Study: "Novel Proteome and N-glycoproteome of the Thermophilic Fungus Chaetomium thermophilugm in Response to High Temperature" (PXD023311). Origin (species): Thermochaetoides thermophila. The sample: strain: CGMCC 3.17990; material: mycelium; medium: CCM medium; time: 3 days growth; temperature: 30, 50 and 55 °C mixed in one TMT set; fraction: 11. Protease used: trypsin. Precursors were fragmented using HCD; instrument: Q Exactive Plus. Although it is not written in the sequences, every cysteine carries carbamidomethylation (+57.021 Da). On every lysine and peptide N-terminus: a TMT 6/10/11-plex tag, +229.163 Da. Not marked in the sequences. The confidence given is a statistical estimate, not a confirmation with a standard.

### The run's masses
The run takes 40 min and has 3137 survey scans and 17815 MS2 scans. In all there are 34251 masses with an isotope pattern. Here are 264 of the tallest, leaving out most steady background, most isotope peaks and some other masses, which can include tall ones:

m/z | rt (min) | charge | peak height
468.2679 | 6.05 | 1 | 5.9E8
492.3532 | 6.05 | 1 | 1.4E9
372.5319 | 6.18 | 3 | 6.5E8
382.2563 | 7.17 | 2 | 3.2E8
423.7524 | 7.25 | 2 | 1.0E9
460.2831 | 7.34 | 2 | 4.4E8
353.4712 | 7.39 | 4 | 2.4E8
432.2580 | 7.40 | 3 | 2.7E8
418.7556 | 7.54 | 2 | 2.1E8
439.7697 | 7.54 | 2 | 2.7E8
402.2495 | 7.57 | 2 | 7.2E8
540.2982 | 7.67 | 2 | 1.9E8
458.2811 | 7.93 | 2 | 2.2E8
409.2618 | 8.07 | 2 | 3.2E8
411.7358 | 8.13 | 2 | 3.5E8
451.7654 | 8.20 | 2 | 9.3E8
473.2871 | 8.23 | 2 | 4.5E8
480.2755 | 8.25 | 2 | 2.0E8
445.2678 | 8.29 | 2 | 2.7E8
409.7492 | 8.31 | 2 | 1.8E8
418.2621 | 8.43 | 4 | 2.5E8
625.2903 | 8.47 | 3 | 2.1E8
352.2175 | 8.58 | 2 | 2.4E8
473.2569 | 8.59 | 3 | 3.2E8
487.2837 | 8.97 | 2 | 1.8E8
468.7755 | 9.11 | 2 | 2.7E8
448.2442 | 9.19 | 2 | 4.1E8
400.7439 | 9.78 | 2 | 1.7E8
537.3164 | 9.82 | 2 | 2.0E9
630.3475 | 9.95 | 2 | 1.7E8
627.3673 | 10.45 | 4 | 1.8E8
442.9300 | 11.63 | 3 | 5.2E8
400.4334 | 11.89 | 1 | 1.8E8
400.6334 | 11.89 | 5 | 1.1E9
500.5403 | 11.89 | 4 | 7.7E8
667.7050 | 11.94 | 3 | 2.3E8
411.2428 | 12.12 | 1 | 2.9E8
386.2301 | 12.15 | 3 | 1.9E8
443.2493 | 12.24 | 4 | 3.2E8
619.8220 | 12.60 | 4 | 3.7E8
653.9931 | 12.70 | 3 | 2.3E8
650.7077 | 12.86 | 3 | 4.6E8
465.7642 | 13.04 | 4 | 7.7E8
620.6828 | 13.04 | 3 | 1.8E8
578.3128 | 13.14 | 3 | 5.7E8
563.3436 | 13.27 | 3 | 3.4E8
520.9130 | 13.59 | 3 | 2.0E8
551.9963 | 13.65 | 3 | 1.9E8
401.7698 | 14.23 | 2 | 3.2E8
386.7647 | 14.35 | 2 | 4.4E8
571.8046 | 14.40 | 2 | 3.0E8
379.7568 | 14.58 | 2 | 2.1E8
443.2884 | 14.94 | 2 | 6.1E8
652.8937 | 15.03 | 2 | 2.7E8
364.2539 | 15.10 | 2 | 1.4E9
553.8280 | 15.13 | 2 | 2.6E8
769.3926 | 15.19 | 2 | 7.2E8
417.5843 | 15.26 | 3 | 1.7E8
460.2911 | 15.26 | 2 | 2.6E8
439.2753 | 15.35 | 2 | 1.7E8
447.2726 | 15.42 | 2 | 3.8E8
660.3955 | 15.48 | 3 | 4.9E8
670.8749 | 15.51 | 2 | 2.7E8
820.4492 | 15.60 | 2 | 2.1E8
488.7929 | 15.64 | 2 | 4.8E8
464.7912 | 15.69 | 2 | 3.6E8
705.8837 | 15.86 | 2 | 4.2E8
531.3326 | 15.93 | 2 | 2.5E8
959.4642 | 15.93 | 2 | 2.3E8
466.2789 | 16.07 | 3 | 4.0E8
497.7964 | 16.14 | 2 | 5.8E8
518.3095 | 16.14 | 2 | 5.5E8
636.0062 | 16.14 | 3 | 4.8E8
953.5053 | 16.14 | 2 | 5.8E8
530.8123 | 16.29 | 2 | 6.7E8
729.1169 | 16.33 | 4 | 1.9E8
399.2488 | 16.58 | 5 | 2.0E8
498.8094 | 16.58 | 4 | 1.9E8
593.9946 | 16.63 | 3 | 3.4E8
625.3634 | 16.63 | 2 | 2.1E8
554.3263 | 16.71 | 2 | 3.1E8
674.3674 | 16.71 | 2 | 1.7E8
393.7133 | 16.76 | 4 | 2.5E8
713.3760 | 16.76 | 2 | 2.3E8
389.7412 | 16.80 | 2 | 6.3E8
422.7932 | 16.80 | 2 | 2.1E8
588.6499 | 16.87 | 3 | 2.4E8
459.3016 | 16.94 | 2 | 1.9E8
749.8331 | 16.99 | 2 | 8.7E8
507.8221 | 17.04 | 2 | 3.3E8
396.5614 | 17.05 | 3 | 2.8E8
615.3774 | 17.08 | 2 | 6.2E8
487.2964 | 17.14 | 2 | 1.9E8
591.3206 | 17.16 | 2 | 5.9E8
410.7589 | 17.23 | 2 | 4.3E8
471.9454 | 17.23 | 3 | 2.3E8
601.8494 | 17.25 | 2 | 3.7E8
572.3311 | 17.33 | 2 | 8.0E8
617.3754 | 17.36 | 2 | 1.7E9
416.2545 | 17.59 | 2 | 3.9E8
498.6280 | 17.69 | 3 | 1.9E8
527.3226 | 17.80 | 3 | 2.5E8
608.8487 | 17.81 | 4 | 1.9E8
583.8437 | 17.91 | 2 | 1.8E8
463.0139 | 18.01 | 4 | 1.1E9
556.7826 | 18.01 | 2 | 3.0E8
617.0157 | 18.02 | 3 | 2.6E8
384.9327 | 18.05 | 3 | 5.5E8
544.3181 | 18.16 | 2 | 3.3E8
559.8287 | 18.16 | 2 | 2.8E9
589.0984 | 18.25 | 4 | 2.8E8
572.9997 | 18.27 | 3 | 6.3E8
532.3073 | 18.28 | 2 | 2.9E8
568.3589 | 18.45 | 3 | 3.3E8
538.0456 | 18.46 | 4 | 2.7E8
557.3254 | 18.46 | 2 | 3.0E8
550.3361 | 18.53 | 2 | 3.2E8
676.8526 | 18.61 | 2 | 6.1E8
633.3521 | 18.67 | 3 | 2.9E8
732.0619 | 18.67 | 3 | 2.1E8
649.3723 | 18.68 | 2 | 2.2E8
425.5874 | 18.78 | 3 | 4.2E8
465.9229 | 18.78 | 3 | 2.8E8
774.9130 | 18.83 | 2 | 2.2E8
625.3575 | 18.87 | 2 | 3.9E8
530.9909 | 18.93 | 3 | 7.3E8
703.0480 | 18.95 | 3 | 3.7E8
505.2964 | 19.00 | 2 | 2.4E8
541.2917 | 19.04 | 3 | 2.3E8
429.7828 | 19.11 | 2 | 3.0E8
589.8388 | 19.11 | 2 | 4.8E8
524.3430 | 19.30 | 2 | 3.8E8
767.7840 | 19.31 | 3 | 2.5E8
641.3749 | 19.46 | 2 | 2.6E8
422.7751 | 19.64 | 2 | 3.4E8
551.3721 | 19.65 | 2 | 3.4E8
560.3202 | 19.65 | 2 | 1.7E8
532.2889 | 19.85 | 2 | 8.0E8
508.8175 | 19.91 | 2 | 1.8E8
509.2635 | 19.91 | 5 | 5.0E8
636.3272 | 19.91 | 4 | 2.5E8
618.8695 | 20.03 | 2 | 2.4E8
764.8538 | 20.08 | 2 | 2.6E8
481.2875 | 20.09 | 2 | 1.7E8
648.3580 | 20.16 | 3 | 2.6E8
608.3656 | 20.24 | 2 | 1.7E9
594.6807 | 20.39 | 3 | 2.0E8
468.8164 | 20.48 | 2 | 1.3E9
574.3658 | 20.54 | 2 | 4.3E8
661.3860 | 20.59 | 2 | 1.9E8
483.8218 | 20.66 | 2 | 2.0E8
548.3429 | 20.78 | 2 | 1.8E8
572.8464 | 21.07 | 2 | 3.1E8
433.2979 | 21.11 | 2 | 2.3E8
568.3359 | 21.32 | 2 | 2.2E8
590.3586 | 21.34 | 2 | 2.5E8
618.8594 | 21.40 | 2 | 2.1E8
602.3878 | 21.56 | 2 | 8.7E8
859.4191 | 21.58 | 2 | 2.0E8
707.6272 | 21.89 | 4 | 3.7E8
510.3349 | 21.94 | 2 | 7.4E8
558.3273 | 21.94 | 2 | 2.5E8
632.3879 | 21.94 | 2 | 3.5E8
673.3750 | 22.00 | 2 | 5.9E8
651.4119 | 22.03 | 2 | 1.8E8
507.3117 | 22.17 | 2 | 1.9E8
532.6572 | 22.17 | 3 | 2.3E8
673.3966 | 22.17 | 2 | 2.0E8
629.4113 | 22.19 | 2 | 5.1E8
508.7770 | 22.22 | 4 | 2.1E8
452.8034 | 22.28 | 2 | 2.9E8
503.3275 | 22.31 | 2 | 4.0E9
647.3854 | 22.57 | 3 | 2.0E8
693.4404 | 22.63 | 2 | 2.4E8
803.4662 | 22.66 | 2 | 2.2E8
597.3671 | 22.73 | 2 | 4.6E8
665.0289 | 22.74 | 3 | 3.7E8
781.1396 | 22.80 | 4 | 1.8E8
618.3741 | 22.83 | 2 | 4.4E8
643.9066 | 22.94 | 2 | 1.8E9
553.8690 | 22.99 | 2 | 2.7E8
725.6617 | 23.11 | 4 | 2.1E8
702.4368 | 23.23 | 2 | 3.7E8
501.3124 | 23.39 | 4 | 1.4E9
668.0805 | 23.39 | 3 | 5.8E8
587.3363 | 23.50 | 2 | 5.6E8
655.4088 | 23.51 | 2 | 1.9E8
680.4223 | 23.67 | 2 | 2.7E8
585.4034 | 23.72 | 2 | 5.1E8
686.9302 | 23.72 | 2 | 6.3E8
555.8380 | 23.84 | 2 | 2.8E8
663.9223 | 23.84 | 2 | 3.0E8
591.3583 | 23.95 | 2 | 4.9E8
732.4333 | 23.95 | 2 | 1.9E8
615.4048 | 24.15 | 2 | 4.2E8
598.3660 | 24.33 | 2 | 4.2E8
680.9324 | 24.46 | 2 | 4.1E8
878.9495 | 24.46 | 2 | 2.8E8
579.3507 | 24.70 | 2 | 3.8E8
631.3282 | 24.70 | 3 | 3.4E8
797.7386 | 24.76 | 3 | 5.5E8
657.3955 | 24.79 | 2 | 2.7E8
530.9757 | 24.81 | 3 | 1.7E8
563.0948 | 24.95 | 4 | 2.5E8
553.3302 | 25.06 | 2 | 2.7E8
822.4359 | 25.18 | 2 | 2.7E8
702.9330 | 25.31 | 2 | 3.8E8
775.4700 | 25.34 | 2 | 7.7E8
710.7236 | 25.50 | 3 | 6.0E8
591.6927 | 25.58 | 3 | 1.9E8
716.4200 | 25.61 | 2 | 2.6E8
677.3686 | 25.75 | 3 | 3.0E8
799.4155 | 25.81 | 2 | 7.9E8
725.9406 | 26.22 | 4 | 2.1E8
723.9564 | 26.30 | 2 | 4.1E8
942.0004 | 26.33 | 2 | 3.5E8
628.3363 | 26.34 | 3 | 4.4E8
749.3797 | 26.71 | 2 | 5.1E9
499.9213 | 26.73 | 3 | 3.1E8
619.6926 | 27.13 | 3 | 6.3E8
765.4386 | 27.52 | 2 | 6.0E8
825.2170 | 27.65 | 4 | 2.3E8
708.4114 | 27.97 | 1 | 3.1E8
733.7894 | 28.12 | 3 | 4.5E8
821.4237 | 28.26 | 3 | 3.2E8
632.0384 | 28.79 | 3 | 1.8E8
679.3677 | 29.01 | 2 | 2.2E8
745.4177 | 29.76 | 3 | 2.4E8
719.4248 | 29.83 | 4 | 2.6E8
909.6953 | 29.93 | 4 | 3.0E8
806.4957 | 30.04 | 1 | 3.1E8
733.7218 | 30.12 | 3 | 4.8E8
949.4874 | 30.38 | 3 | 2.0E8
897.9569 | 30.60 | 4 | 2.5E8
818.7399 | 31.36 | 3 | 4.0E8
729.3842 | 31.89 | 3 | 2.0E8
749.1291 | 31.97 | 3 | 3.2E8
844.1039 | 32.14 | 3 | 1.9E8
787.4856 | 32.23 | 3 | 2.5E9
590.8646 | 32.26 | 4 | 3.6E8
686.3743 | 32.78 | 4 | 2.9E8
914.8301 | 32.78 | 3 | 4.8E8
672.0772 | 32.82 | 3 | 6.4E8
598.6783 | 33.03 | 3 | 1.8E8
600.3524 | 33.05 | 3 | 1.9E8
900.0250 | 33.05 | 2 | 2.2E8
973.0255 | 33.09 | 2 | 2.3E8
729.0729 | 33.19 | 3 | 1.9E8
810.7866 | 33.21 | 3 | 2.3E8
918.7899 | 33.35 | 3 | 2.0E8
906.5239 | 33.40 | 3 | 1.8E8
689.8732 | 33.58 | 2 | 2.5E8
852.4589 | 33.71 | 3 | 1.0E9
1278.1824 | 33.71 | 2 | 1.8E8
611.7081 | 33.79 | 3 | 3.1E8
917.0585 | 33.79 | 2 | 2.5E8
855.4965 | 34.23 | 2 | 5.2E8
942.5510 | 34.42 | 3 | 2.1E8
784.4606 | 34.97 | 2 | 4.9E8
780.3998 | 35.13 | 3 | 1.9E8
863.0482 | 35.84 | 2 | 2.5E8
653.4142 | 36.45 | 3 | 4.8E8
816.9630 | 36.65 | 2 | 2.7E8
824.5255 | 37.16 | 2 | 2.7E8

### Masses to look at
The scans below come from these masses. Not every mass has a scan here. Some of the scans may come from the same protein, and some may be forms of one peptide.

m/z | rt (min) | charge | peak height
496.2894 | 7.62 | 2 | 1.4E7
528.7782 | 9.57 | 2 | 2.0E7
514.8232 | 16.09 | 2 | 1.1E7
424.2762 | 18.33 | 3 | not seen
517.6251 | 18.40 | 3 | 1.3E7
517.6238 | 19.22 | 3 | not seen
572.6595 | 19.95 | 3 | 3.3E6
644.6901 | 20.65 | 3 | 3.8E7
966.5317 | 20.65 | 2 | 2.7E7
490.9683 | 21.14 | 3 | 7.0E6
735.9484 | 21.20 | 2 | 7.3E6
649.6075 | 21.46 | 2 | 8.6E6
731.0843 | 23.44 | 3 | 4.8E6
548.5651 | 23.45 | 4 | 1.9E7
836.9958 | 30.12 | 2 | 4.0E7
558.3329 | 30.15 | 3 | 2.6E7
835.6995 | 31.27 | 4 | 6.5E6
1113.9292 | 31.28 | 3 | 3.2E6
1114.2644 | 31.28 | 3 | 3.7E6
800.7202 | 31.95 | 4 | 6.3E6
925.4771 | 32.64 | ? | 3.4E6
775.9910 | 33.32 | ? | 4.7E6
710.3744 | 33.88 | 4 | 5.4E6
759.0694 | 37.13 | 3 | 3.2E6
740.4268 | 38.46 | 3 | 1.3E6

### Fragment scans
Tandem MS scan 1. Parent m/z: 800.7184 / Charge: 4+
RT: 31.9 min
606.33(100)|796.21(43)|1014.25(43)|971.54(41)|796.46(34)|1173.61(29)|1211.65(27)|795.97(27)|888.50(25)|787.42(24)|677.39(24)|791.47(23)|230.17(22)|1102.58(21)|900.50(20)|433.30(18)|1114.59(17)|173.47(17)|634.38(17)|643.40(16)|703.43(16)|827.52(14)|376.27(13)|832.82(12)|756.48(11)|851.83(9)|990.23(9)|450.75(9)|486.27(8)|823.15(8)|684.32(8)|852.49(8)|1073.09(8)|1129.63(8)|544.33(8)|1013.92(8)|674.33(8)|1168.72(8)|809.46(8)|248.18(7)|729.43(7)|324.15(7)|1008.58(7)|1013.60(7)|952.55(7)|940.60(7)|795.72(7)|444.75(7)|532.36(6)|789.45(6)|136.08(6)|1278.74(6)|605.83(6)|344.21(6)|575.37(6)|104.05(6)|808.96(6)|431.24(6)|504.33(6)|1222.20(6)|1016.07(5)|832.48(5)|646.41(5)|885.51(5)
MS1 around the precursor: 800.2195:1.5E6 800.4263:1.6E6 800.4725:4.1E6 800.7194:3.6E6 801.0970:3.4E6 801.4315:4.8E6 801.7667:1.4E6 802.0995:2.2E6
Likeliest peptide: NSLVLALLDEYRPNKPNVGNVGK as its M+2 isotope - 0.99
Protein: Acetyl-CoA carboxylase-like protein (CTHT_0021690, G0S3L5, Chaetomium thermophilum)
Peak annotations:
136.08 Y immonium
230.17 tag ion
344.21 b1
376.27 y1
431.24 b2
433.30 y2
532.36 y3
544.33 b3
634.38 y13+++
643.40 b4
646.41 y4
677.39 y14+++
703.43 y5
756.48 b5
791.47 y11++
795.72 prec-H2O++++
795.97 prec-NH3++++
796.21 prec-NH3++++ iso1
796.46 prec-NH3++++ iso2
808.96 b12++
809.46 b12++ iso1
827.52 b6
832.48 b18+++
832.82 b18+++ iso1
852.49 y19+++
885.51 y20+++
940.60 b7
1013.60 y8
1073.09 y15++
1129.63 y16++
1168.72 b9

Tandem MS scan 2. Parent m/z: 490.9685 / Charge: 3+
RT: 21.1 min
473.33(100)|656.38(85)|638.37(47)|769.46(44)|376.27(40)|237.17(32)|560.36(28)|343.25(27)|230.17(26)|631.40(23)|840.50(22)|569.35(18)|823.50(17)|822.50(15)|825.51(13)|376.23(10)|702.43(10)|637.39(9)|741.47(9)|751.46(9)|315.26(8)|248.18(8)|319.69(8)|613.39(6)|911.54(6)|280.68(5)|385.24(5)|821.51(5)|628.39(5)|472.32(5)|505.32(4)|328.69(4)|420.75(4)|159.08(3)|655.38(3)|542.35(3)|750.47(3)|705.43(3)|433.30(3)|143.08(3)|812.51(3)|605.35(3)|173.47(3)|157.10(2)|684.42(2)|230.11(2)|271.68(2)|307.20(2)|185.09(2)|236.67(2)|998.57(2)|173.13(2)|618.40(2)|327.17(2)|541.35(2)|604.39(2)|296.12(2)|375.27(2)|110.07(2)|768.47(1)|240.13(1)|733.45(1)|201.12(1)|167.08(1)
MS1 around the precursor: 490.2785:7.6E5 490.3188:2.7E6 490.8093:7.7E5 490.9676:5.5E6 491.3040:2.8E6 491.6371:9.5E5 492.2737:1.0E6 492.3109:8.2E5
Likeliest peptide: LPESLAASPK - 0.99
Protein: Acetyl-CoA carboxylase-like protein (CTHT_0021690, G0S3L5, Chaetomium thermophilum)
Peak annotations:
143.08 int(AA)
157.10 int(SP-CO)
159.08 int(AS)
167.08 int(SP-H2O)
173.13 int(SL-CO)
185.09 int(SP)
201.12 int(SL)
230.11 int(AAS)
230.17 tag ion
237.17 y2++
271.68 y3-H2O++
280.68 y3++
307.20 y4-H2O++
315.26 a1
327.17 int(AASP)
343.25 b1
376.27 y1
473.33 y2
541.35 a3
542.35 y3-H2O
560.36 y3
569.35 b3
613.39 y4-H2O
628.39 a4
631.40 y4
638.37 b4-H2O
656.38 b4
684.42 y5-H2O
702.43 y5
741.47 a5
751.46 b5-H2O
769.46 b5
812.51 a6
840.50 b6
911.54 b7
998.57 b8

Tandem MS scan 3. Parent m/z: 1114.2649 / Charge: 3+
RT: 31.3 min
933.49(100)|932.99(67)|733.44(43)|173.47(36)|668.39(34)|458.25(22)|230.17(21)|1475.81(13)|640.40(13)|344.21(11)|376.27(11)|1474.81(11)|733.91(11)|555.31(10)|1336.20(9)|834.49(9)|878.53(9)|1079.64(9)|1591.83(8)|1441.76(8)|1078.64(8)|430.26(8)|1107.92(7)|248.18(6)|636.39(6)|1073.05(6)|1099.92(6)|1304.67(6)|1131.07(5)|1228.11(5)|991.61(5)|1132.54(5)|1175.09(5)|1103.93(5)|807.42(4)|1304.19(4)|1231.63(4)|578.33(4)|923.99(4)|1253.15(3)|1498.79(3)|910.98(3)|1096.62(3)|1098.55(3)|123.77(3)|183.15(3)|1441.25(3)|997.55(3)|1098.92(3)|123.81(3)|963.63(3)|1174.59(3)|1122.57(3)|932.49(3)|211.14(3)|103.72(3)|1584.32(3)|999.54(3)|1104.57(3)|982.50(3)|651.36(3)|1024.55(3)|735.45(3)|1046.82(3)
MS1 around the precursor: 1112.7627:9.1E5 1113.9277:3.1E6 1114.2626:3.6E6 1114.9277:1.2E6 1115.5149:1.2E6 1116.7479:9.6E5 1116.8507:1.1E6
Likeliest peptide: NNPLPILSPSPDPWDRDVVYTPPYK as its M+2 isotope - 0.99
Protein: Acetyl-CoA carboxylase-like protein (CTHT_0021690, G0S3L5, Chaetomium thermophilum)
Peak annotations:
183.15 int(PL-CO)
211.14 int(PL)
230.17 tag ion
344.21 b1
376.27 y1
430.26 a2
458.25 b2
555.31 b3
636.39 y3
640.40 a4
651.36 b4-NH3
668.39 b4
733.44 y4
733.91 y10++
834.49 y5
878.53 b6
923.99 y13-H2O++
932.99 y13++
933.49 y13++ iso1
991.61 b7
997.55 y6
1078.64 b8
1079.64 b8 iso1
1096.62 y7
1107.92 prec-NH3+++
1131.07 y17++
1174.59 y18++
1175.09 y18++ iso1
1253.15 b20++
1336.20 y21++
1441.25 y23++
1441.76 y23++ iso1
1474.81 b12
1475.81 b12 iso1

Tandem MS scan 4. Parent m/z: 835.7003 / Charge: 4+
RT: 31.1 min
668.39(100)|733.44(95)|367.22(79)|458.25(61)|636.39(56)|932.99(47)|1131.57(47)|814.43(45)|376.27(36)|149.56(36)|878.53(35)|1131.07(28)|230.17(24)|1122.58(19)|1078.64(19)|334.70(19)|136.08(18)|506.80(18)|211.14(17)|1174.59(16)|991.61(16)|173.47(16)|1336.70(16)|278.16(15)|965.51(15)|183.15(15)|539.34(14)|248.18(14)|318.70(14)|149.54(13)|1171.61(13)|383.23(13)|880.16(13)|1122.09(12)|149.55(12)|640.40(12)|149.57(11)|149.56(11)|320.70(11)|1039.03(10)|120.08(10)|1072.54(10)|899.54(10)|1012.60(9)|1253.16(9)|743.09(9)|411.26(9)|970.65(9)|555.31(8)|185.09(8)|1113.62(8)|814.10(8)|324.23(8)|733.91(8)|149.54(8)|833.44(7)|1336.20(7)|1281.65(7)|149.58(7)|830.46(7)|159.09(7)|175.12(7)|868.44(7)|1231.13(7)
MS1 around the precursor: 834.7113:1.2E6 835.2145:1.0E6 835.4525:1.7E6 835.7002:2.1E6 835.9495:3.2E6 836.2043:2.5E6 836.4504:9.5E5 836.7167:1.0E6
Likeliest peptide: NNPLPILSPSPDPWDRDVVYTPPYK as its M+1 isotope - 0.99
Protein: Acetyl-CoA carboxylase-like protein (CTHT_0021690, G0S3L5, Chaetomium thermophilum)
Peak annotations:
136.08 Y immonium
159.09 W immonium
183.15 int(PL-CO)
185.09 int(SP)
211.14 int(PL)
230.17 tag ion
318.70 y3++
324.23 int(LPI)
367.22 y4++
376.27 y1
411.26 int(PILS)
458.25 b2
539.34 y2
555.31 b3
636.39 y3
640.40 a4
668.39 b4
733.44 y4
733.91 y10++
878.53 b6
932.99 y13++
991.61 b7
1039.03 y15++
1072.54 b17++
1078.64 b8
1122.09 b18++
1122.58 b18++ iso1
1131.07 y17++
1131.57 y17++ iso1
1171.61 b19++
1174.59 y18++
1231.13 y19++
1253.16 b20++
1336.20 y21++
1336.70 y21++ iso1

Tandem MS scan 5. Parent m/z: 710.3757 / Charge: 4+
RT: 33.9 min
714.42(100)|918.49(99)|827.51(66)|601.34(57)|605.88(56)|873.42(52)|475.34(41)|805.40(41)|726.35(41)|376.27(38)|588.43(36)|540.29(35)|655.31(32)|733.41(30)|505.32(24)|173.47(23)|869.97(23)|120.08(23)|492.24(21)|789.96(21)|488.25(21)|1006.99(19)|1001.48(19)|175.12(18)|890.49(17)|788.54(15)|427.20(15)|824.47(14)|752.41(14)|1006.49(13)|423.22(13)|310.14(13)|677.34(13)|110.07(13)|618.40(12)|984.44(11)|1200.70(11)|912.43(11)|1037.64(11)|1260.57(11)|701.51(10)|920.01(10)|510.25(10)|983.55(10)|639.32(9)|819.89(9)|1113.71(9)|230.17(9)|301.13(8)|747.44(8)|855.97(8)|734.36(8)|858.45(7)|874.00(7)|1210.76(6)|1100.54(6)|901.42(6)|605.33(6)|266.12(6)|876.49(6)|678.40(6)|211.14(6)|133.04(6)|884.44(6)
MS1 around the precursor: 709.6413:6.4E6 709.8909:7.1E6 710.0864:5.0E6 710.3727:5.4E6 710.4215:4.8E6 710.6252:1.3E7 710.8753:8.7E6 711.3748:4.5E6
Likeliest peptide: EELLLPIYHQICVQFADLHDR - 0.99
Protein: Acetyl-CoA carboxylase-like protein (CTHT_0021690, G0S3L5, Chaetomium thermophilum)
Peak annotations:
110.07 H immonium
120.08 F immonium
133.04 C(cam) immonium
175.12 y1
211.14 int(LP)
230.17 tag ion
266.12 int(HQ)
301.13 int(YH)
427.20 y3
488.25 b2
540.29 y4
601.34 b3
639.32 int(PIYHQ)
655.31 y5
714.42 b4
726.35 y6
733.41 b10++
752.41 int(PIYHQI)
789.96 b11++
819.89 y13++
827.51 b5
869.97 b12++
873.42 y7
901.42 y14++
1001.48 y8
1006.49 y16++
1006.99 y16++ iso1
1037.64 b7
1100.54 y9
1200.70 b8
1260.57 y10

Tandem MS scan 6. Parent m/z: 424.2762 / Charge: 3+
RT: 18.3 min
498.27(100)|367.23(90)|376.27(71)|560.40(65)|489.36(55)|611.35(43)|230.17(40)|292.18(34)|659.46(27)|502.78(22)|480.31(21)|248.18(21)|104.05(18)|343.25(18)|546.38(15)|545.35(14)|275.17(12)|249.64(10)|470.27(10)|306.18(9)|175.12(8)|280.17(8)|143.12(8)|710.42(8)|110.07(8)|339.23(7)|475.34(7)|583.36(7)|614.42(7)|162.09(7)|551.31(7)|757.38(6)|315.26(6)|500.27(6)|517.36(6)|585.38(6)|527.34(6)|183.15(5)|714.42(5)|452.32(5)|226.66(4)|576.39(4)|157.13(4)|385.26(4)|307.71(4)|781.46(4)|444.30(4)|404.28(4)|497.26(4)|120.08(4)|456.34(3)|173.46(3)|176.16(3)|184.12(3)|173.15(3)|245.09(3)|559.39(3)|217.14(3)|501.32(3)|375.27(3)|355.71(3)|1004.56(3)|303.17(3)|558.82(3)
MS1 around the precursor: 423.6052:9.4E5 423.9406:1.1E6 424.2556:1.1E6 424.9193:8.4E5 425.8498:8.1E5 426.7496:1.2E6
Likeliest peptide: HMIVALK as its M+1 isotope - 0.99
Protein: Acetyl-CoA carboxylase-like protein (CTHT_0021690, G0S3L5, Chaetomium thermophilum)
Peak annotations:
104.05 M immonium
110.07 H immonium
184.12 b1++
230.17 tag ion
249.64 b2++
306.18 b3++
339.23 a1
355.71 b4++
367.23 b1
376.27 y1
470.27 a2
489.36 y2
498.27 b2
560.40 y3
583.36 a3
611.35 b3
659.46 y4
710.42 b4
781.46 b5

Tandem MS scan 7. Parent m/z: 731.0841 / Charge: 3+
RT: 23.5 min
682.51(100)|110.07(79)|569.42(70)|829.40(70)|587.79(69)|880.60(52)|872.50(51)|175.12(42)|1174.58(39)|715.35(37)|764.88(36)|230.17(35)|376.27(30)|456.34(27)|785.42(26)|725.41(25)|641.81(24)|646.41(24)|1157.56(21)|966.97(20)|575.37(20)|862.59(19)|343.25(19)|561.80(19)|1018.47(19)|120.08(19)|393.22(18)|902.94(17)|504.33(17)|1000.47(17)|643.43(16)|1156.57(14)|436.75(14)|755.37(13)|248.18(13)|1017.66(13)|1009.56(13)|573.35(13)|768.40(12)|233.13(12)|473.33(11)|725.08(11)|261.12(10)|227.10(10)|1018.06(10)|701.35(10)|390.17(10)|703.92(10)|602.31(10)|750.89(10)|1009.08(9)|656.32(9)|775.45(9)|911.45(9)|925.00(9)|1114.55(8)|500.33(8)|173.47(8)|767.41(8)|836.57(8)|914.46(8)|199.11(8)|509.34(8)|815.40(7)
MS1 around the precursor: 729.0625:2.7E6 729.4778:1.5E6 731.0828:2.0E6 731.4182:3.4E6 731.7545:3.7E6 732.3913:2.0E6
Likeliest peptide: LLIIPTHPYEPDEIRR - 0.99
Protein: RuvB-like helicase (CTHT_0006820, G0RYI5, Chaetomium thermophilum)
Peak annotations:
110.07 H immonium
175.12 y1
199.11 int(PT)
227.10 int(EP)
230.17 tag ion
233.13 int(PY-CO)
261.12 int(PY)
343.25 b1
390.17 int(PYE)
393.22 y6++
456.34 b2
500.33 b7-H2O++
509.34 b7++
569.42 b3
573.35 y4
587.79 y9++
656.32 y10++
682.51 b4
703.92 b10++
725.08 prec-H2O+++
725.41 prec-NH3+++
755.37 y12++
767.41 y6-H2O
768.40 y6-NH3
785.42 y6
862.59 b6-H2O
880.60 b6
914.46 y7
925.00 y15++
1009.08 b15++
1017.66 b7
1156.57 y9-H2O
1157.56 y9-NH3
1174.58 y9

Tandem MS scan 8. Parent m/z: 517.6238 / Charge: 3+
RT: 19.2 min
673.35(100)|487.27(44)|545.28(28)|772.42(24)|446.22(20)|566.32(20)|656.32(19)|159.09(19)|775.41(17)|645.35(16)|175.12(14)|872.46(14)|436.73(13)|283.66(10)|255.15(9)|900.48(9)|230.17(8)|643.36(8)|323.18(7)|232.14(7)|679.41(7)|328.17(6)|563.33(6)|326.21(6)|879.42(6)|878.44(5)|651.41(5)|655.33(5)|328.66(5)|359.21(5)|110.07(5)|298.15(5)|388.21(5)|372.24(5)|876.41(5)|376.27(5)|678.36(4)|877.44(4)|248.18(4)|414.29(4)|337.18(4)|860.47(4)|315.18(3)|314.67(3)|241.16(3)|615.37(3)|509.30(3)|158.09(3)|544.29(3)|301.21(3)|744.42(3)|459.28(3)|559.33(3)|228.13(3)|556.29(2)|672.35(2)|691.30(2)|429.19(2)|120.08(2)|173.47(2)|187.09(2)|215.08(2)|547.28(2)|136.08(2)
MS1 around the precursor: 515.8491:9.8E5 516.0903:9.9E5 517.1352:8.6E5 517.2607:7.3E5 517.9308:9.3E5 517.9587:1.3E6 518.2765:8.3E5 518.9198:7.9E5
Likeliest peptide: AAHGIPPDFLQR - 0.99
Protein: RuvB-like helicase (CTHT_0006820, G0RYI5, Chaetomium thermophilum)
Peak annotations:
110.07 H immonium
120.08 F immonium
158.09 y1-NH3
175.12 y1
230.17 tag ion
255.15 b3++
283.66 b4++
301.21 b1
372.24 b2
388.21 y6++
436.73 y7++
509.30 b3
563.33 y4
566.32 b4
651.41 a5
678.36 y5
679.41 b5
775.41 y6
872.46 y7

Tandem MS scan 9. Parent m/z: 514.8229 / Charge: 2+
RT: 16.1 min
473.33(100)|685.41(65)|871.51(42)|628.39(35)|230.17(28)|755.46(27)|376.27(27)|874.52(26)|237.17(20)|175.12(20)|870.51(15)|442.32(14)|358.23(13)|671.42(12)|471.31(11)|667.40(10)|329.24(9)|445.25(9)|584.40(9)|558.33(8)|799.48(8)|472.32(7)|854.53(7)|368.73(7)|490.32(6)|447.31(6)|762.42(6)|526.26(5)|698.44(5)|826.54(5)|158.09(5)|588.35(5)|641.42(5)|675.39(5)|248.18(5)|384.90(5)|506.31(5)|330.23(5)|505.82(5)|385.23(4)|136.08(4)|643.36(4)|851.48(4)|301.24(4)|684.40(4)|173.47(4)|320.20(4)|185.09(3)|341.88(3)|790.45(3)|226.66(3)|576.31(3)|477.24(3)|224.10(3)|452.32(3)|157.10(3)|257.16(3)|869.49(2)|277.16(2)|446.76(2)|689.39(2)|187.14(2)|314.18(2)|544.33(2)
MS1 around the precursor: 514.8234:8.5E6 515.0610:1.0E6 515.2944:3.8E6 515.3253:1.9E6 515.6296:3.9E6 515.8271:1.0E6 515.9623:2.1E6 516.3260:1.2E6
Likeliest peptide: QLLGGGVR - 0.99
Protein: WD40 repeat-containing protein (CTHT_0054880, G0SBV0, Chaetomium thermophilum)
Peak annotations:
158.09 y1-NH3
175.12 y1
230.17 tag ion
257.16 y2-NH3
314.18 y3-NH3
330.23 a1
358.23 b1
445.25 y5
471.31 b2
505.82 prec-H2O++
506.31 prec-NH3++
558.33 y6
584.40 b3
641.42 b4
671.42 y7
698.44 b5
755.46 b6
826.54 a7
854.53 b7
Apparently also in the isolation window: VLADGPSSDPK (3+, m/z 515.29): y1 376.27, b2 442.32, y2 473.33, y3 588.35, b4 628.39, y4 675.39, b5 685.41, y5 762.42, b7 869.49

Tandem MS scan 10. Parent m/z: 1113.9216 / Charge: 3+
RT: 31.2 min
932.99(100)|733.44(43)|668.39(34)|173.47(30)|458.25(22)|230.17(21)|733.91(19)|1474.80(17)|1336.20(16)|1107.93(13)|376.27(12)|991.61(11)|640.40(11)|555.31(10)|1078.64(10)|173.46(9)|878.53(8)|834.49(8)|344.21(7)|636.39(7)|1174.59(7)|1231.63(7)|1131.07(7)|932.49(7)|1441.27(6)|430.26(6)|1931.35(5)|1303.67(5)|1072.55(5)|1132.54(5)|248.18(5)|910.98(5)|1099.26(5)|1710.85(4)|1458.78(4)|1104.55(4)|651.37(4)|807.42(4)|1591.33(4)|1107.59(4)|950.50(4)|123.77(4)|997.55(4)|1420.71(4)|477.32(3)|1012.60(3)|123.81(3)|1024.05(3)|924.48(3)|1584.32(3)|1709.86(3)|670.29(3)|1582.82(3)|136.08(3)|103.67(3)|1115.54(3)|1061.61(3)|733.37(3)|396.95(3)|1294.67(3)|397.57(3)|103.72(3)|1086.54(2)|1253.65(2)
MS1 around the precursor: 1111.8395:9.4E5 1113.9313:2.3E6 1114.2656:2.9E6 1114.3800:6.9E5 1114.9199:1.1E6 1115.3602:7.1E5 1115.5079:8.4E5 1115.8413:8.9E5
Likeliest peptide: NNPLPILSPSPDPWDRDVVYTPPYK as its M+1 isotope - 0.90
Protein: Acetyl-CoA carboxylase-like protein (CTHT_0021690, G0S3L5, Chaetomium thermophilum)
Peak annotations:
136.08 Y immonium
230.17 tag ion
344.21 b1
376.27 y1
430.26 a2
458.25 b2
555.31 b3
636.39 y3
640.40 a4
651.37 b4-NH3
668.39 b4
670.29 int(PWDRD)
733.44 y4
733.91 y10++
834.49 y5
878.53 b6
924.48 y13-NH3++
932.99 y13++
991.61 b7
997.55 y6
1061.61 b8-NH3
1072.55 b17++
1078.64 b8
1107.59 prec-H2O+++
1107.93 prec-NH3+++
1131.07 y17++
1174.59 y18++
1294.67 b21-H2O++
1303.67 b21++
1336.20 y21++
1441.27 y23++
1474.80 b12

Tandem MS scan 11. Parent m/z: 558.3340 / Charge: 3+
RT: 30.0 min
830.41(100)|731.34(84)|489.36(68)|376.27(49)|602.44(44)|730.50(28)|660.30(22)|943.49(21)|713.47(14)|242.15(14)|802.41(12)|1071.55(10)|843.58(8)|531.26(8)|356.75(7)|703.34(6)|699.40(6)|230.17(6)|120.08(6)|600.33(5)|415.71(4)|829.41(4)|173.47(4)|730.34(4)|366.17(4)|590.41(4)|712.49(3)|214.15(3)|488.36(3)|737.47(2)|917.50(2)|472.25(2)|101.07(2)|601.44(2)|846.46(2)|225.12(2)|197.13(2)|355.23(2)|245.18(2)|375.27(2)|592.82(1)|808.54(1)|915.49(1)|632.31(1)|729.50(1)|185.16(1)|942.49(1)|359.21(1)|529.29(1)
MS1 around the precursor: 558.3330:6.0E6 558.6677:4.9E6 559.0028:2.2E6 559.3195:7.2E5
Likeliest peptide: EGDEAVIQLLK - 0.99
Protein: Porphobilinogen deaminase (CTHT_0027800, G0S786, Chaetomium thermophilum)
Peak annotations:
101.07 Q immonium
214.15 int(IQ-CO)
230.17 tag ion
242.15 int(IQ)
245.18 y2++
355.23 int(IQL)
359.21 b1
376.27 y1
489.36 y2
531.26 b3
602.44 y3
632.31 a4
660.30 b4
703.34 a5
712.49 y4-H2O
713.47 y4-NH3
730.50 y4
731.34 b5
802.41 a6
830.41 b6
843.58 y5
915.49 a7
943.49 b7
1071.55 b8

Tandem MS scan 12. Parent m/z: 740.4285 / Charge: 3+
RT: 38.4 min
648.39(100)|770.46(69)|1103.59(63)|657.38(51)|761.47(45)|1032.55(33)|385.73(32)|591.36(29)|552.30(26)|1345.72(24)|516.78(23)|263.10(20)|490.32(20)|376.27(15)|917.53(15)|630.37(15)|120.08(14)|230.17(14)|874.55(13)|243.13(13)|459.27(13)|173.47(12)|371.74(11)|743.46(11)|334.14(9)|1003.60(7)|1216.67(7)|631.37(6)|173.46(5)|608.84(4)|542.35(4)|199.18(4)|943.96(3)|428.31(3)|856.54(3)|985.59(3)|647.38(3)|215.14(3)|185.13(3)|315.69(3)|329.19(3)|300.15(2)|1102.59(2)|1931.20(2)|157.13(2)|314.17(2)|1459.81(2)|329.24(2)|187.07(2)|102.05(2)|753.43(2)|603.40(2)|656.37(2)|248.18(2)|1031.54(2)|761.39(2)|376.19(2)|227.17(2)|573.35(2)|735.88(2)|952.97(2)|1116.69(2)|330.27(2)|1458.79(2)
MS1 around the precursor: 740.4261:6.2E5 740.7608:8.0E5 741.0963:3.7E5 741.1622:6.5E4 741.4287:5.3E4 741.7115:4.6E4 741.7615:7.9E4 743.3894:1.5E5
Likeliest peptide: VVNDIFDALEIIGTNK - 0.99
Protein: Acetyl-CoA carboxylase-like protein (CTHT_0021690, G0S3L5, Chaetomium thermophilum)
Peak annotations:
102.05 E immonium
120.08 F immonium
157.13 int(AL-CO)
185.13 int(AL)
187.07 int(DA)
199.18 int(II-CO)
215.14 int(LE-CO)
227.17 int(II)
230.17 tag ion
243.13 int(LE)
263.10 int(FD)
300.15 int(DAL)
314.17 int(ALE)
315.69 y4-H2O++
329.24 b1
334.14 int(FDA)
376.19 int(DIF)
376.27 y1
428.31 b2
490.32 y2
542.35 b3
573.35 y3-H2O
591.36 y3
630.37 y4-H2O
648.39 y4
657.38 b4
743.46 y5-H2O
753.43 b5-NH3
761.47 y5
770.46 b5
856.54 y6-H2O
874.55 y6
917.53 b6
985.59 y7-H2O
1003.60 y7
1032.55 b7
1103.59 b8
1116.69 y8
1216.67 b9
1345.72 b10
1458.79 b11
1459.81 b11 iso1

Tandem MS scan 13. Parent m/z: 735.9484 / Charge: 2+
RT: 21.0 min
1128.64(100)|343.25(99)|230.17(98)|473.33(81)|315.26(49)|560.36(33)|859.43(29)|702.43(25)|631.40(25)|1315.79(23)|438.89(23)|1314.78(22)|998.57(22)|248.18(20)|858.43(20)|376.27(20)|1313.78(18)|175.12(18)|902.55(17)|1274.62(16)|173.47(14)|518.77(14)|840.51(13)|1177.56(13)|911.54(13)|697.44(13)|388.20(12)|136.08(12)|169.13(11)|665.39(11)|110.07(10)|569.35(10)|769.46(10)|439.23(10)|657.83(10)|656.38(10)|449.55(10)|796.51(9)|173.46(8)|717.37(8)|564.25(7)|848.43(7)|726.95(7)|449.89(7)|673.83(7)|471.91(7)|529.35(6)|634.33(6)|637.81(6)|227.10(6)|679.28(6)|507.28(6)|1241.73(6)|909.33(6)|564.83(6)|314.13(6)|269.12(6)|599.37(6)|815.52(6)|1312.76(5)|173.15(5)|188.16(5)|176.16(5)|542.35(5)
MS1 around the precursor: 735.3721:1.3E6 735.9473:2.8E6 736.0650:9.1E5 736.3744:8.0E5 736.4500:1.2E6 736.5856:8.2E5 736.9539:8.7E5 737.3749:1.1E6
The same neutral mass as scan 2, at another charge and at about the same time. Shared peaks include that scan's b6, b7, b8, y1, y2, y3, y4 and y5.
Likeliest peptide: LPESLAASPK - 0.99
Protein: Acetyl-CoA carboxylase-like protein (CTHT_0021690, G0S3L5, Chaetomium thermophilum)
Peak annotations:
227.10 int(PE)
230.17 tag ion
314.13 int(PES)
315.26 a1
343.25 b1
376.27 y1
473.33 y2
542.35 y3-H2O
560.36 y3
564.83 y9++
569.35 b3
631.40 y4
656.38 b4
702.43 y5
726.95 prec-H2O++
769.46 b5
815.52 y6
840.51 b6
902.55 y7
911.54 b7
998.57 b8
1128.64 y9

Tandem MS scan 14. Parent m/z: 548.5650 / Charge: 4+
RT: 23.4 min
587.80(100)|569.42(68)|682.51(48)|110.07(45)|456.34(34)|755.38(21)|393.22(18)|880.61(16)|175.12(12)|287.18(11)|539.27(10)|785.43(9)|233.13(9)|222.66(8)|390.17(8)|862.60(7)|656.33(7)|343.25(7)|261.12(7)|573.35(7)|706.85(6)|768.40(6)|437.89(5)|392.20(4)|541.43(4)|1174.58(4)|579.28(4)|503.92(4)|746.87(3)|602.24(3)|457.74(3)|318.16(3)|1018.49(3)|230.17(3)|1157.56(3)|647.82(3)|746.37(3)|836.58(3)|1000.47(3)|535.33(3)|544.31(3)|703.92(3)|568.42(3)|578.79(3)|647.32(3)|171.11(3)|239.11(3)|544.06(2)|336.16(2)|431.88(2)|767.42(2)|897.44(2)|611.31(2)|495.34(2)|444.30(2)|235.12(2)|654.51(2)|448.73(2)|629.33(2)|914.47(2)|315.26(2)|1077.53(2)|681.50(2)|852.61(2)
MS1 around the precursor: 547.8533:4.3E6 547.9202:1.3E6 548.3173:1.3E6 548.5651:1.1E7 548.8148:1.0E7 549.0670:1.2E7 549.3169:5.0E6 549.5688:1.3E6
Same neutral mass as scan 7, at another charge and at about the same time. Recurring here: scan 7's y4, y6, y6++, y7, y9, y9++, y10++ and y12++.
Likeliest peptide: LLIIPTHPYEPDEIRR - 0.99
Protein: RuvB-like helicase (CTHT_0006820, G0RYI5, Chaetomium thermophilum)
Peak annotations:
110.07 H immonium
175.12 y1
222.66 y3++
230.17 tag ion
233.13 int(PY-CO)
235.12 int(HP)
239.11 int(TH)
261.12 int(PY)
287.18 y4++
315.26 a1
318.16 int(PTH-H2O)
336.16 int(PTH)
343.25 b1
390.17 int(PYE)
392.20 y9+++
393.22 y6++
437.89 y10+++
444.30 y3
448.73 y7-H2O++
456.34 b2
457.74 y7++
503.92 y12+++
539.27 y8++
541.43 a3
544.06 prec-H2O++++
544.31 prec-NH3++++
569.42 b3
573.35 y4
578.79 y9-H2O++
579.28 y9-NH3++
587.80 y9++
602.24 int(PYEPD)
611.31 int(PDEIR)
647.32 y10-H2O++
647.82 y10-H2O++ iso1
654.51 a4
656.33 y10++
682.51 b4
703.92 b10++
706.85 y11++
746.37 y12-H2O++
746.87 y12-NH3++
755.38 y12++
767.42 y6-H2O
768.40 y6-NH3
785.43 y6
852.61 a6
862.60 b6-H2O
880.61 b6
897.44 y7-NH3
914.47 y7
1077.53 y8
1157.56 y9-NH3
1174.58 y9

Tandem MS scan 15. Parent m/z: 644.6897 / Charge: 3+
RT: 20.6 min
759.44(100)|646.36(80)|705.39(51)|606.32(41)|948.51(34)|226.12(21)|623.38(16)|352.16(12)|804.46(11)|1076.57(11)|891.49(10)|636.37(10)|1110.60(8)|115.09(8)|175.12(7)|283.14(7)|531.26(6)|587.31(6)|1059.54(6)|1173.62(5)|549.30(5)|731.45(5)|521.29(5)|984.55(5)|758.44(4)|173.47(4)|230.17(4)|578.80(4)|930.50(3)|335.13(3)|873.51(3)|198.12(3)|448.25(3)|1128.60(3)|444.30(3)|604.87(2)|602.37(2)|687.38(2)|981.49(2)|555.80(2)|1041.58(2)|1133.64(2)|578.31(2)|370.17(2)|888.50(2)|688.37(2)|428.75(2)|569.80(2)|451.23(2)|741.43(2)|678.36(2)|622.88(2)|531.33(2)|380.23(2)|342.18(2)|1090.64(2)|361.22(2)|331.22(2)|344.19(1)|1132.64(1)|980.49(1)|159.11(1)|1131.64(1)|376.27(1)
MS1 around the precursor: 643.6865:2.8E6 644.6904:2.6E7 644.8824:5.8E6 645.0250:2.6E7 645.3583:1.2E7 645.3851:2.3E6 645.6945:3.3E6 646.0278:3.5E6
Likeliest peptide: TLSDLPQGSVVGTSSVR - 0.99
Protein: Porphobilinogen deaminase (CTHT_0027800, G0S786, Chaetomium thermophilum)
Peak annotations:
175.12 y1
198.12 int(PQ-CO)
226.12 int(PQ)
230.17 tag ion
283.14 int(PQG)
331.22 b1
344.19 y3-NH3
361.22 y3
370.17 int(PQGS)
444.30 b2
448.25 y4
531.33 b3
549.30 y5
578.31 y12-H2O++
578.80 y12-NH3++
587.31 y12++
606.32 y6
646.36 b4
687.38 y7-H2O
688.37 y7-NH3
705.39 y7
731.45 a5
741.43 b5-H2O
759.44 b5
804.46 y8
891.49 y9
930.50 y10-H2O
948.51 y10
984.55 b7
1041.58 b8
1059.54 y11-NH3
1076.57 y11
1110.60 b9-H2O
1128.60 b9
1173.62 y12

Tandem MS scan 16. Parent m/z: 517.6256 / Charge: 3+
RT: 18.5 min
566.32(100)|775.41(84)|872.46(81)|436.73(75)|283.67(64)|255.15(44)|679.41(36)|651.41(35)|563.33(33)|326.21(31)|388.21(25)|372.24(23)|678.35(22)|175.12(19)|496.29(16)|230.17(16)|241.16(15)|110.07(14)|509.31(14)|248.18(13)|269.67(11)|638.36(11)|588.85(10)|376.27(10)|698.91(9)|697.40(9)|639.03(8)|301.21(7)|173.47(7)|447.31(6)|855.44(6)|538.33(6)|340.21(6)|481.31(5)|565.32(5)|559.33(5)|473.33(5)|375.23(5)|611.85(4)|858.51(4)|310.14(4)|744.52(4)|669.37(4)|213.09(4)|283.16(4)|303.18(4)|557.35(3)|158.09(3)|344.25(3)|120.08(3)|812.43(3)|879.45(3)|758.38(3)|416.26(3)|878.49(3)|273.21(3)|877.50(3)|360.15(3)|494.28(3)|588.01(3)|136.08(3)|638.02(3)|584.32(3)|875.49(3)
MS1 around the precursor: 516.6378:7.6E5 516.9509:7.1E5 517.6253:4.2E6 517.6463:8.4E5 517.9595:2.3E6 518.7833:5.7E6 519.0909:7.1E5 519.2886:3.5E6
The same precursor as scan 8. The peaks in common include that scan's b5, y1, y4, y5, y6, y6++, y7 and y7++.
Likeliest peptide: AAHGIPPDFLQR - 0.99
Protein: RuvB-like helicase (CTHT_0006820, G0RYI5, Chaetomium thermophilum)
Peak annotations:
110.07 H immonium
120.08 F immonium
158.09 y1-NH3
175.12 y1
213.09 int(PD)
230.17 tag ion
255.15 b3++
273.21 a1
283.67 b4++
301.21 b1
303.18 y2
310.14 int(PPD)
340.21 b5++
344.25 a2
360.15 int(PDF)
372.24 b2
388.21 y6++
416.26 y3
436.73 y7++
481.31 a3
538.33 a4
563.33 y4
566.32 b4
651.41 a5
678.35 y5
679.41 b5
758.38 y6-NH3
775.41 y6
855.44 y7-NH3
872.46 y7

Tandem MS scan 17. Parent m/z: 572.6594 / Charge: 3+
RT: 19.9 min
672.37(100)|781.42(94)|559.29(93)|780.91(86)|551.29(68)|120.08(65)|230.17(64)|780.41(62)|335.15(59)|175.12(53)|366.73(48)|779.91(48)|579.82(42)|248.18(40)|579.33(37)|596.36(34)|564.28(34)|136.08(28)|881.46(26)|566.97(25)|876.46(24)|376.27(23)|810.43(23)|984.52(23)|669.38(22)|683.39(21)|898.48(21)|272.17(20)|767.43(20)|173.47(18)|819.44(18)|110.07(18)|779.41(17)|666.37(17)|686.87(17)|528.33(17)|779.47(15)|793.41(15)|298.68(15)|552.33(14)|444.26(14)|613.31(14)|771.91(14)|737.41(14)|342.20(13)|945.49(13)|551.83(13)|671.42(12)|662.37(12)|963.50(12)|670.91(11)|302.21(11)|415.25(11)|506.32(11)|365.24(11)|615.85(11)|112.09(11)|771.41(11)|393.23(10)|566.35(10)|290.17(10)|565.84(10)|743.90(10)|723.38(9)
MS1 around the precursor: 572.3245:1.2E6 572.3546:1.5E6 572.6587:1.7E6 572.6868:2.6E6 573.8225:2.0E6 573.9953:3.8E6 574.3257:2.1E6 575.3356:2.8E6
Likeliest peptide: YLYLSDEAKR - 0.45
Protein: Acetyl-CoA carboxylase-like protein (CTHT_0021690, G0S3L5, Chaetomium thermophilum), if the peptide is right
Peak annotations:
112.09 R-NH3 immonium
136.08 Y immonium
175.12 y1
230.17 tag ion
302.21 y3++
365.24 a1
366.73 y4++
393.23 b1
506.32 b2
662.37 y9++
669.38 b3
984.52 b6

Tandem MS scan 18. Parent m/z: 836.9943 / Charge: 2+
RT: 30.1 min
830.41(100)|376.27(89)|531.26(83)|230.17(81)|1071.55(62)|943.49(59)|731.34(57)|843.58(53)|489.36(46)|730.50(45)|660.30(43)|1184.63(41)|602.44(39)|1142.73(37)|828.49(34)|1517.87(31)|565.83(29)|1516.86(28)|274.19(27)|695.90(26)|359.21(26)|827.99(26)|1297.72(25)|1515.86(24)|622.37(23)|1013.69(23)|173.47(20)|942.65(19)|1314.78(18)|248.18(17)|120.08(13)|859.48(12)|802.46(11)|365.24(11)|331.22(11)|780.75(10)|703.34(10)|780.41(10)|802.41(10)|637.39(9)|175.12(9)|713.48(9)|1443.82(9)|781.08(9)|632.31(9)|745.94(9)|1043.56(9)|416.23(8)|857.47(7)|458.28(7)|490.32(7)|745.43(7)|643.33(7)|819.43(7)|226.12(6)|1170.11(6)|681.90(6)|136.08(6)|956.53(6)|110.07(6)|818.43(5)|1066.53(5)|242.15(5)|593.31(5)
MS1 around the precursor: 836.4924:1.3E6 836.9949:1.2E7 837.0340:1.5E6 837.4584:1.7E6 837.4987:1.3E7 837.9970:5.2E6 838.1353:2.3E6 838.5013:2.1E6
The same neutral mass as scan 11, at another charge and at about the same time. Shared peaks include scan 11's b6, b7, b8, y1, y2, y3, y4 and y5.
Likeliest peptide: EGDEAVIQLLK - 0.99
Protein: Porphobilinogen deaminase (CTHT_0027800, G0S786, Chaetomium thermophilum)
Peak annotations:
230.17 tag ion
242.15 int(IQ)
331.22 a1
359.21 b1
376.27 y1
416.23 b2
489.36 y2
531.26 b3
602.44 y3
632.31 a4
660.30 b4
703.34 a5
713.48 y4-NH3
730.50 y4
731.34 b5
802.41 a6
827.99 prec-H2O++
828.49 prec-NH3++
830.41 b6
843.58 y5
942.65 y6
943.49 b7
1013.69 y7
1043.56 a8
1071.55 b8
1142.73 y8
1184.63 b9
1297.72 b10
1314.78 y10

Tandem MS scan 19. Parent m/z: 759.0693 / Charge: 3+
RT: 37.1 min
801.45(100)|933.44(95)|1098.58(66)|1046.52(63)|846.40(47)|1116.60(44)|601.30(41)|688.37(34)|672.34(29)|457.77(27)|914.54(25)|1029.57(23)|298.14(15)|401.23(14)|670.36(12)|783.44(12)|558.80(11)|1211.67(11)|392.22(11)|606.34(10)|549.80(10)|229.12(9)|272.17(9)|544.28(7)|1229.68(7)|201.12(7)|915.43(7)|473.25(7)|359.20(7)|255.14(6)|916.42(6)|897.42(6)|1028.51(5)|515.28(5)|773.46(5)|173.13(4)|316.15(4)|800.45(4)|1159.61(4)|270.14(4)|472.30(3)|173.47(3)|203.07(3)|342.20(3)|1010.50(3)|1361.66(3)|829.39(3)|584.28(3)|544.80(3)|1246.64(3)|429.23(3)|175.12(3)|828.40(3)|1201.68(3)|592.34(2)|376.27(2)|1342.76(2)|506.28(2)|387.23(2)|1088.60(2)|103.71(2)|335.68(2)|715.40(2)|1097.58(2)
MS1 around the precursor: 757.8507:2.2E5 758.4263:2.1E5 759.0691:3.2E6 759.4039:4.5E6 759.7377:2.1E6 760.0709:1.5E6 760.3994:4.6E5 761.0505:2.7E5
Likeliest peptide: EIESLIDSILSSSAGANSPR - 0.99
Protein: Putative dynein intermediate chain protein (CTHT_0056990, G0SCF1, Chaetomium thermophilum)
Peak annotations:
173.13 int(SL-CO)
175.12 y1
201.12 int(SL)
203.07 int(DS)
229.12 int(ID)
255.14 y2-NH3
272.17 y2
298.14 int(IDS-H2O)
316.15 int(IDS)
342.20 int(LID)
359.20 y3
429.23 int(SLID)
472.30 b2
473.25 y4
544.28 y5
584.28 y6-NH3
601.30 y6
670.36 b4-H2O
672.34 y7
688.37 b4
773.46 a5
783.44 b5-H2O
801.45 b5
828.40 y9-H2O
829.39 y9-NH3
846.40 y9
914.54 b6
915.43 y10-H2O
916.42 y10-NH3
933.44 y10
1028.51 y11-H2O
1029.57 b7
1046.52 y11
1088.60 a8
1098.58 b8-H2O
1116.60 b8
1159.61 y12
1201.68 a9
1211.67 b9-H2O
1229.68 b9
1246.64 y13
1342.76 b10
1361.66 y14

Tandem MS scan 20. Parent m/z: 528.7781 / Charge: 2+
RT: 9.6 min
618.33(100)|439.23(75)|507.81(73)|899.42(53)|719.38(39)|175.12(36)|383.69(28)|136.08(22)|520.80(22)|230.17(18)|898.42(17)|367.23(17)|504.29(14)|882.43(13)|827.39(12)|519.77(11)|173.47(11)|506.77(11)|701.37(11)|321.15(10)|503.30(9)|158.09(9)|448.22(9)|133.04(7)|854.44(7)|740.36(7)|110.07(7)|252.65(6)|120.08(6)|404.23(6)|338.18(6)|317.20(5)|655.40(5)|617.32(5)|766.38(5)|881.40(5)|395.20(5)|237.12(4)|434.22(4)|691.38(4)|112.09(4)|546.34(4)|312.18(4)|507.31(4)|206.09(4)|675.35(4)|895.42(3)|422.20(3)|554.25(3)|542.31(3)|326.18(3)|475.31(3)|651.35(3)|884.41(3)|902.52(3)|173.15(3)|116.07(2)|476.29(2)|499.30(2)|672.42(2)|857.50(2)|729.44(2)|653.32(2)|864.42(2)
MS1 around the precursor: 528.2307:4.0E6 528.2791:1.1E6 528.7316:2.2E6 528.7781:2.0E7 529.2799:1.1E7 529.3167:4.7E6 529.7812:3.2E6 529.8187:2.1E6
Likeliest peptide: SSVDTYR - 0.99
Protein: Acetyl-CoA carboxylase-like protein (CTHT_0021690, G0S3L5, Chaetomium thermophilum)
Peak annotations:
112.09 R-NH3 immonium
136.08 Y immonium
158.09 y1-NH3
175.12 y1
230.17 tag ion
317.20 b1
321.15 y2-NH3
338.18 y2
404.23 b2
422.20 y3-NH3
439.23 y3
475.31 a3
503.30 b3
519.77 prec-H2O++
554.25 y4
618.33 b4
653.32 y5
691.38 a5
701.37 b5-H2O
719.38 b5
740.36 y6
854.44 a6
864.42 b6-H2O
882.43 b6

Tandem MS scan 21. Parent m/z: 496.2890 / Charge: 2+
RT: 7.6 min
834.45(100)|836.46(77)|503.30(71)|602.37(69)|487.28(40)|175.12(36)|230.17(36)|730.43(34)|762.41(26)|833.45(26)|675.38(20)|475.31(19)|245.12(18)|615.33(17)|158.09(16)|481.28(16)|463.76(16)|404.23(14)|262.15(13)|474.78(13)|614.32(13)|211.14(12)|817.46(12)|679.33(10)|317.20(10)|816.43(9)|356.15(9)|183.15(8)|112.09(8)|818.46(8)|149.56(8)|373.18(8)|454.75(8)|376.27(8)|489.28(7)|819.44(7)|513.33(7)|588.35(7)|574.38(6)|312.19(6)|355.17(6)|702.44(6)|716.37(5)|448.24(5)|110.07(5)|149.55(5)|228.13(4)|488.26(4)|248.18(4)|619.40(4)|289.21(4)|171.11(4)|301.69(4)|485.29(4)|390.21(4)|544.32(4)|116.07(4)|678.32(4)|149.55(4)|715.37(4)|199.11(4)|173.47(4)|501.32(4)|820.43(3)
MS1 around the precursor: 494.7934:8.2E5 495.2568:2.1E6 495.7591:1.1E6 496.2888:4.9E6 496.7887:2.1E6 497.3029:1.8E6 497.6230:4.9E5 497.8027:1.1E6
Likeliest peptide: SSVVQSR - 0.99
Protein: Acetyl-CoA carboxylase-like protein (CTHT_0021690, G0S3L5, Chaetomium thermophilum)
Peak annotations:
112.09 R-NH3 immonium
158.09 y1-NH3
175.12 y1
228.13 int(VQ)
230.17 tag ion
245.12 y2-NH3
262.15 y2
289.21 a1
317.20 b1
373.18 y3-NH3
390.21 y3
404.23 b2
475.31 a3
485.29 b3-H2O
487.28 prec-H2O++
489.28 y4
503.30 b3
574.38 a4
588.35 y5
602.37 b4
675.38 y6
702.44 a5
730.43 b5
817.46 b6

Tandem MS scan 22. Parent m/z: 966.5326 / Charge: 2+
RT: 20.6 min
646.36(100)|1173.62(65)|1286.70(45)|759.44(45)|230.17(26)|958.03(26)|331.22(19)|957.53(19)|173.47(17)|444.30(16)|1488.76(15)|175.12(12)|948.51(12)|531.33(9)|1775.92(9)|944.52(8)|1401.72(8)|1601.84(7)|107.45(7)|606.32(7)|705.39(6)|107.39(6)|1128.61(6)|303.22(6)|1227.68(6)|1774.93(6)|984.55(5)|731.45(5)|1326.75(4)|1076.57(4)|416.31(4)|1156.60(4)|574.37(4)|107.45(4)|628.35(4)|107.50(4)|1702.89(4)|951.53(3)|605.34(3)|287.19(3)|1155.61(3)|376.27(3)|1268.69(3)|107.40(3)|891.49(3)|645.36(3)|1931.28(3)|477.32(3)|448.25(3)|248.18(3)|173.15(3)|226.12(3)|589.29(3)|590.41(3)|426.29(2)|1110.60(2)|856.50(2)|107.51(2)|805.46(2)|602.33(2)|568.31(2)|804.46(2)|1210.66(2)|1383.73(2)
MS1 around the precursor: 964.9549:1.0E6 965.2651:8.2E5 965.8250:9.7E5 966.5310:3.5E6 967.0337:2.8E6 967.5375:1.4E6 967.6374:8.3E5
The same neutral mass as scan 15, in a different charge state and at about the same time. Shared peaks include scan 15's y4, y6, y7, y8, y9, y10, y11 and y12.
Likeliest peptide: TLSDLPQGSVVGTSSVR - 0.99
Protein: Porphobilinogen deaminase (CTHT_0027800, G0S786, Chaetomium thermophilum)
Peak annotations:
175.12 y1
226.12 int(PQ)
230.17 tag ion
303.22 a1
331.22 b1
416.31 a2
426.29 b2-H2O
444.30 b2
448.25 y4
531.33 b3
568.31 int(PQGSVV)
589.29 y6-NH3
606.32 y6
628.35 b4-H2O
646.36 b4
705.39 y7
731.45 a5
759.44 b5
804.46 y8
805.46 y8 iso1
856.50 b6
891.49 y9
948.51 y10
957.53 prec-H2O++
958.03 prec-NH3++
984.55 b7
1076.57 y11
1110.60 b9-H2O
1128.61 b9
1155.61 y12-H2O
1156.60 y12-NH3
1173.62 y12
1227.68 b10
1268.69 y13-H2O
1286.70 y13
1326.75 b11
1401.72 y14
1488.76 y15
1601.84 y16

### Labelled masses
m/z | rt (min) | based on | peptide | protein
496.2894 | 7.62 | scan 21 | SSVVQSR | Acetyl-CoA carboxylase-like protein (G0S3L5)
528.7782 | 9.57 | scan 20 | SSVDTYR | Acetyl-CoA carboxylase-like protein (G0S3L5)
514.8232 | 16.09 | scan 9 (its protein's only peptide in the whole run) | QLLGGGVR | WD40 repeat-containing protein (G0SBV0) (rests on one peptide)
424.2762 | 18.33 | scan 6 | HMIVALK as its M+1 isotope | Acetyl-CoA carboxylase-like protein (G0S3L5)
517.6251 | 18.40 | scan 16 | AAHGIPPDFLQR | RuvB-like helicase (G0RYI5)
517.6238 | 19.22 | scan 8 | AAHGIPPDFLQR | RuvB-like helicase (G0RYI5)
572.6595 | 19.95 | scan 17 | YLYLSDEAKR (only a guess) | Acetyl-CoA carboxylase-like protein (G0S3L5), if the peptide is right
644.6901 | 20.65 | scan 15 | TLSDLPQGSVVGTSSVR | Porphobilinogen deaminase (G0S786)
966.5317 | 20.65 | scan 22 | TLSDLPQGSVVGTSSVR | Porphobilinogen deaminase (G0S786)
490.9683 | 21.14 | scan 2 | LPESLAASPK | Acetyl-CoA carboxylase-like protein (G0S3L5)
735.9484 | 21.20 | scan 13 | LPESLAASPK | Acetyl-CoA carboxylase-like protein (G0S3L5)
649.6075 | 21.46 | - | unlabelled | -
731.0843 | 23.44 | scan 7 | LLIIPTHPYEPDEIRR | RuvB-like helicase (G0RYI5)
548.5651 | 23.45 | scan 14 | LLIIPTHPYEPDEIRR | RuvB-like helicase (G0RYI5)
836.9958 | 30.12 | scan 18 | EGDEAVIQLLK | Porphobilinogen deaminase (G0S786)
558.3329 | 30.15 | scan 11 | EGDEAVIQLLK | Porphobilinogen deaminase (G0S786)
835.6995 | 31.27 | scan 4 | NNPLPILSPSPDPWDRDVVYTPPYK as its M+1 isotope | Acetyl-CoA carboxylase-like protein (G0S3L5)
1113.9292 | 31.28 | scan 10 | NNPLPILSPSPDPWDRDVVYTPPYK as its M+1 isotope | Acetyl-CoA carboxylase-like protein (G0S3L5)
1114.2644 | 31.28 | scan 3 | NNPLPILSPSPDPWDRDVVYTPPYK as its M+2 isotope | Acetyl-CoA carboxylase-like protein (G0S3L5)
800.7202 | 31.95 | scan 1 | NSLVLALLDEYRPNKPNVGNVGK as its M+2 isotope | Acetyl-CoA carboxylase-like protein (G0S3L5)
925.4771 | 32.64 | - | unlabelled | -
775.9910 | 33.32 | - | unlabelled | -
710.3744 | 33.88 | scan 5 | EELLLPIYHQICVQFADLHDR | Acetyl-CoA carboxylase-like protein (G0S3L5)
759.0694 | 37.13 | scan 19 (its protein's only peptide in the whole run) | EIESLIDSILSSSAGANSPR | Putative dynein intermediate chain protein (G0SCF1) (rests on one peptide)
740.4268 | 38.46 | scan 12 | VVNDIFDALEIIGTNK | Acetyl-CoA carboxylase-like protein (G0S3L5)

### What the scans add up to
- Scans 1, 2, 3, 4, 5, 6, 10, 12, 13, 20 and 21: 8 peptides of Acetyl-CoA carboxylase-like protein (CTHT_0021690, G0S3L5, Chaetomium thermophilum). These scans cover residues 158-167, 520-526, 635-641, 979-1001, 1050-1056, 1396-1411, 1855-1879 and 2120-2140 of its 2297 residues. Scan 17 may belong here too.
- Scans 7, 8, 14 and 16: 2 peptides of RuvB-like helicase (CTHT_0006820, G0RYI5, Chaetomium thermophilum). These scans cover residues 347-374 of its 462 residues.
- Scans 11, 15, 18 and 22: 2 peptides of Porphobilinogen deaminase (CTHT_0027800, G0S786, Chaetomium thermophilum). These scans cover residues 124-140 and 227-237 of its 348 residues.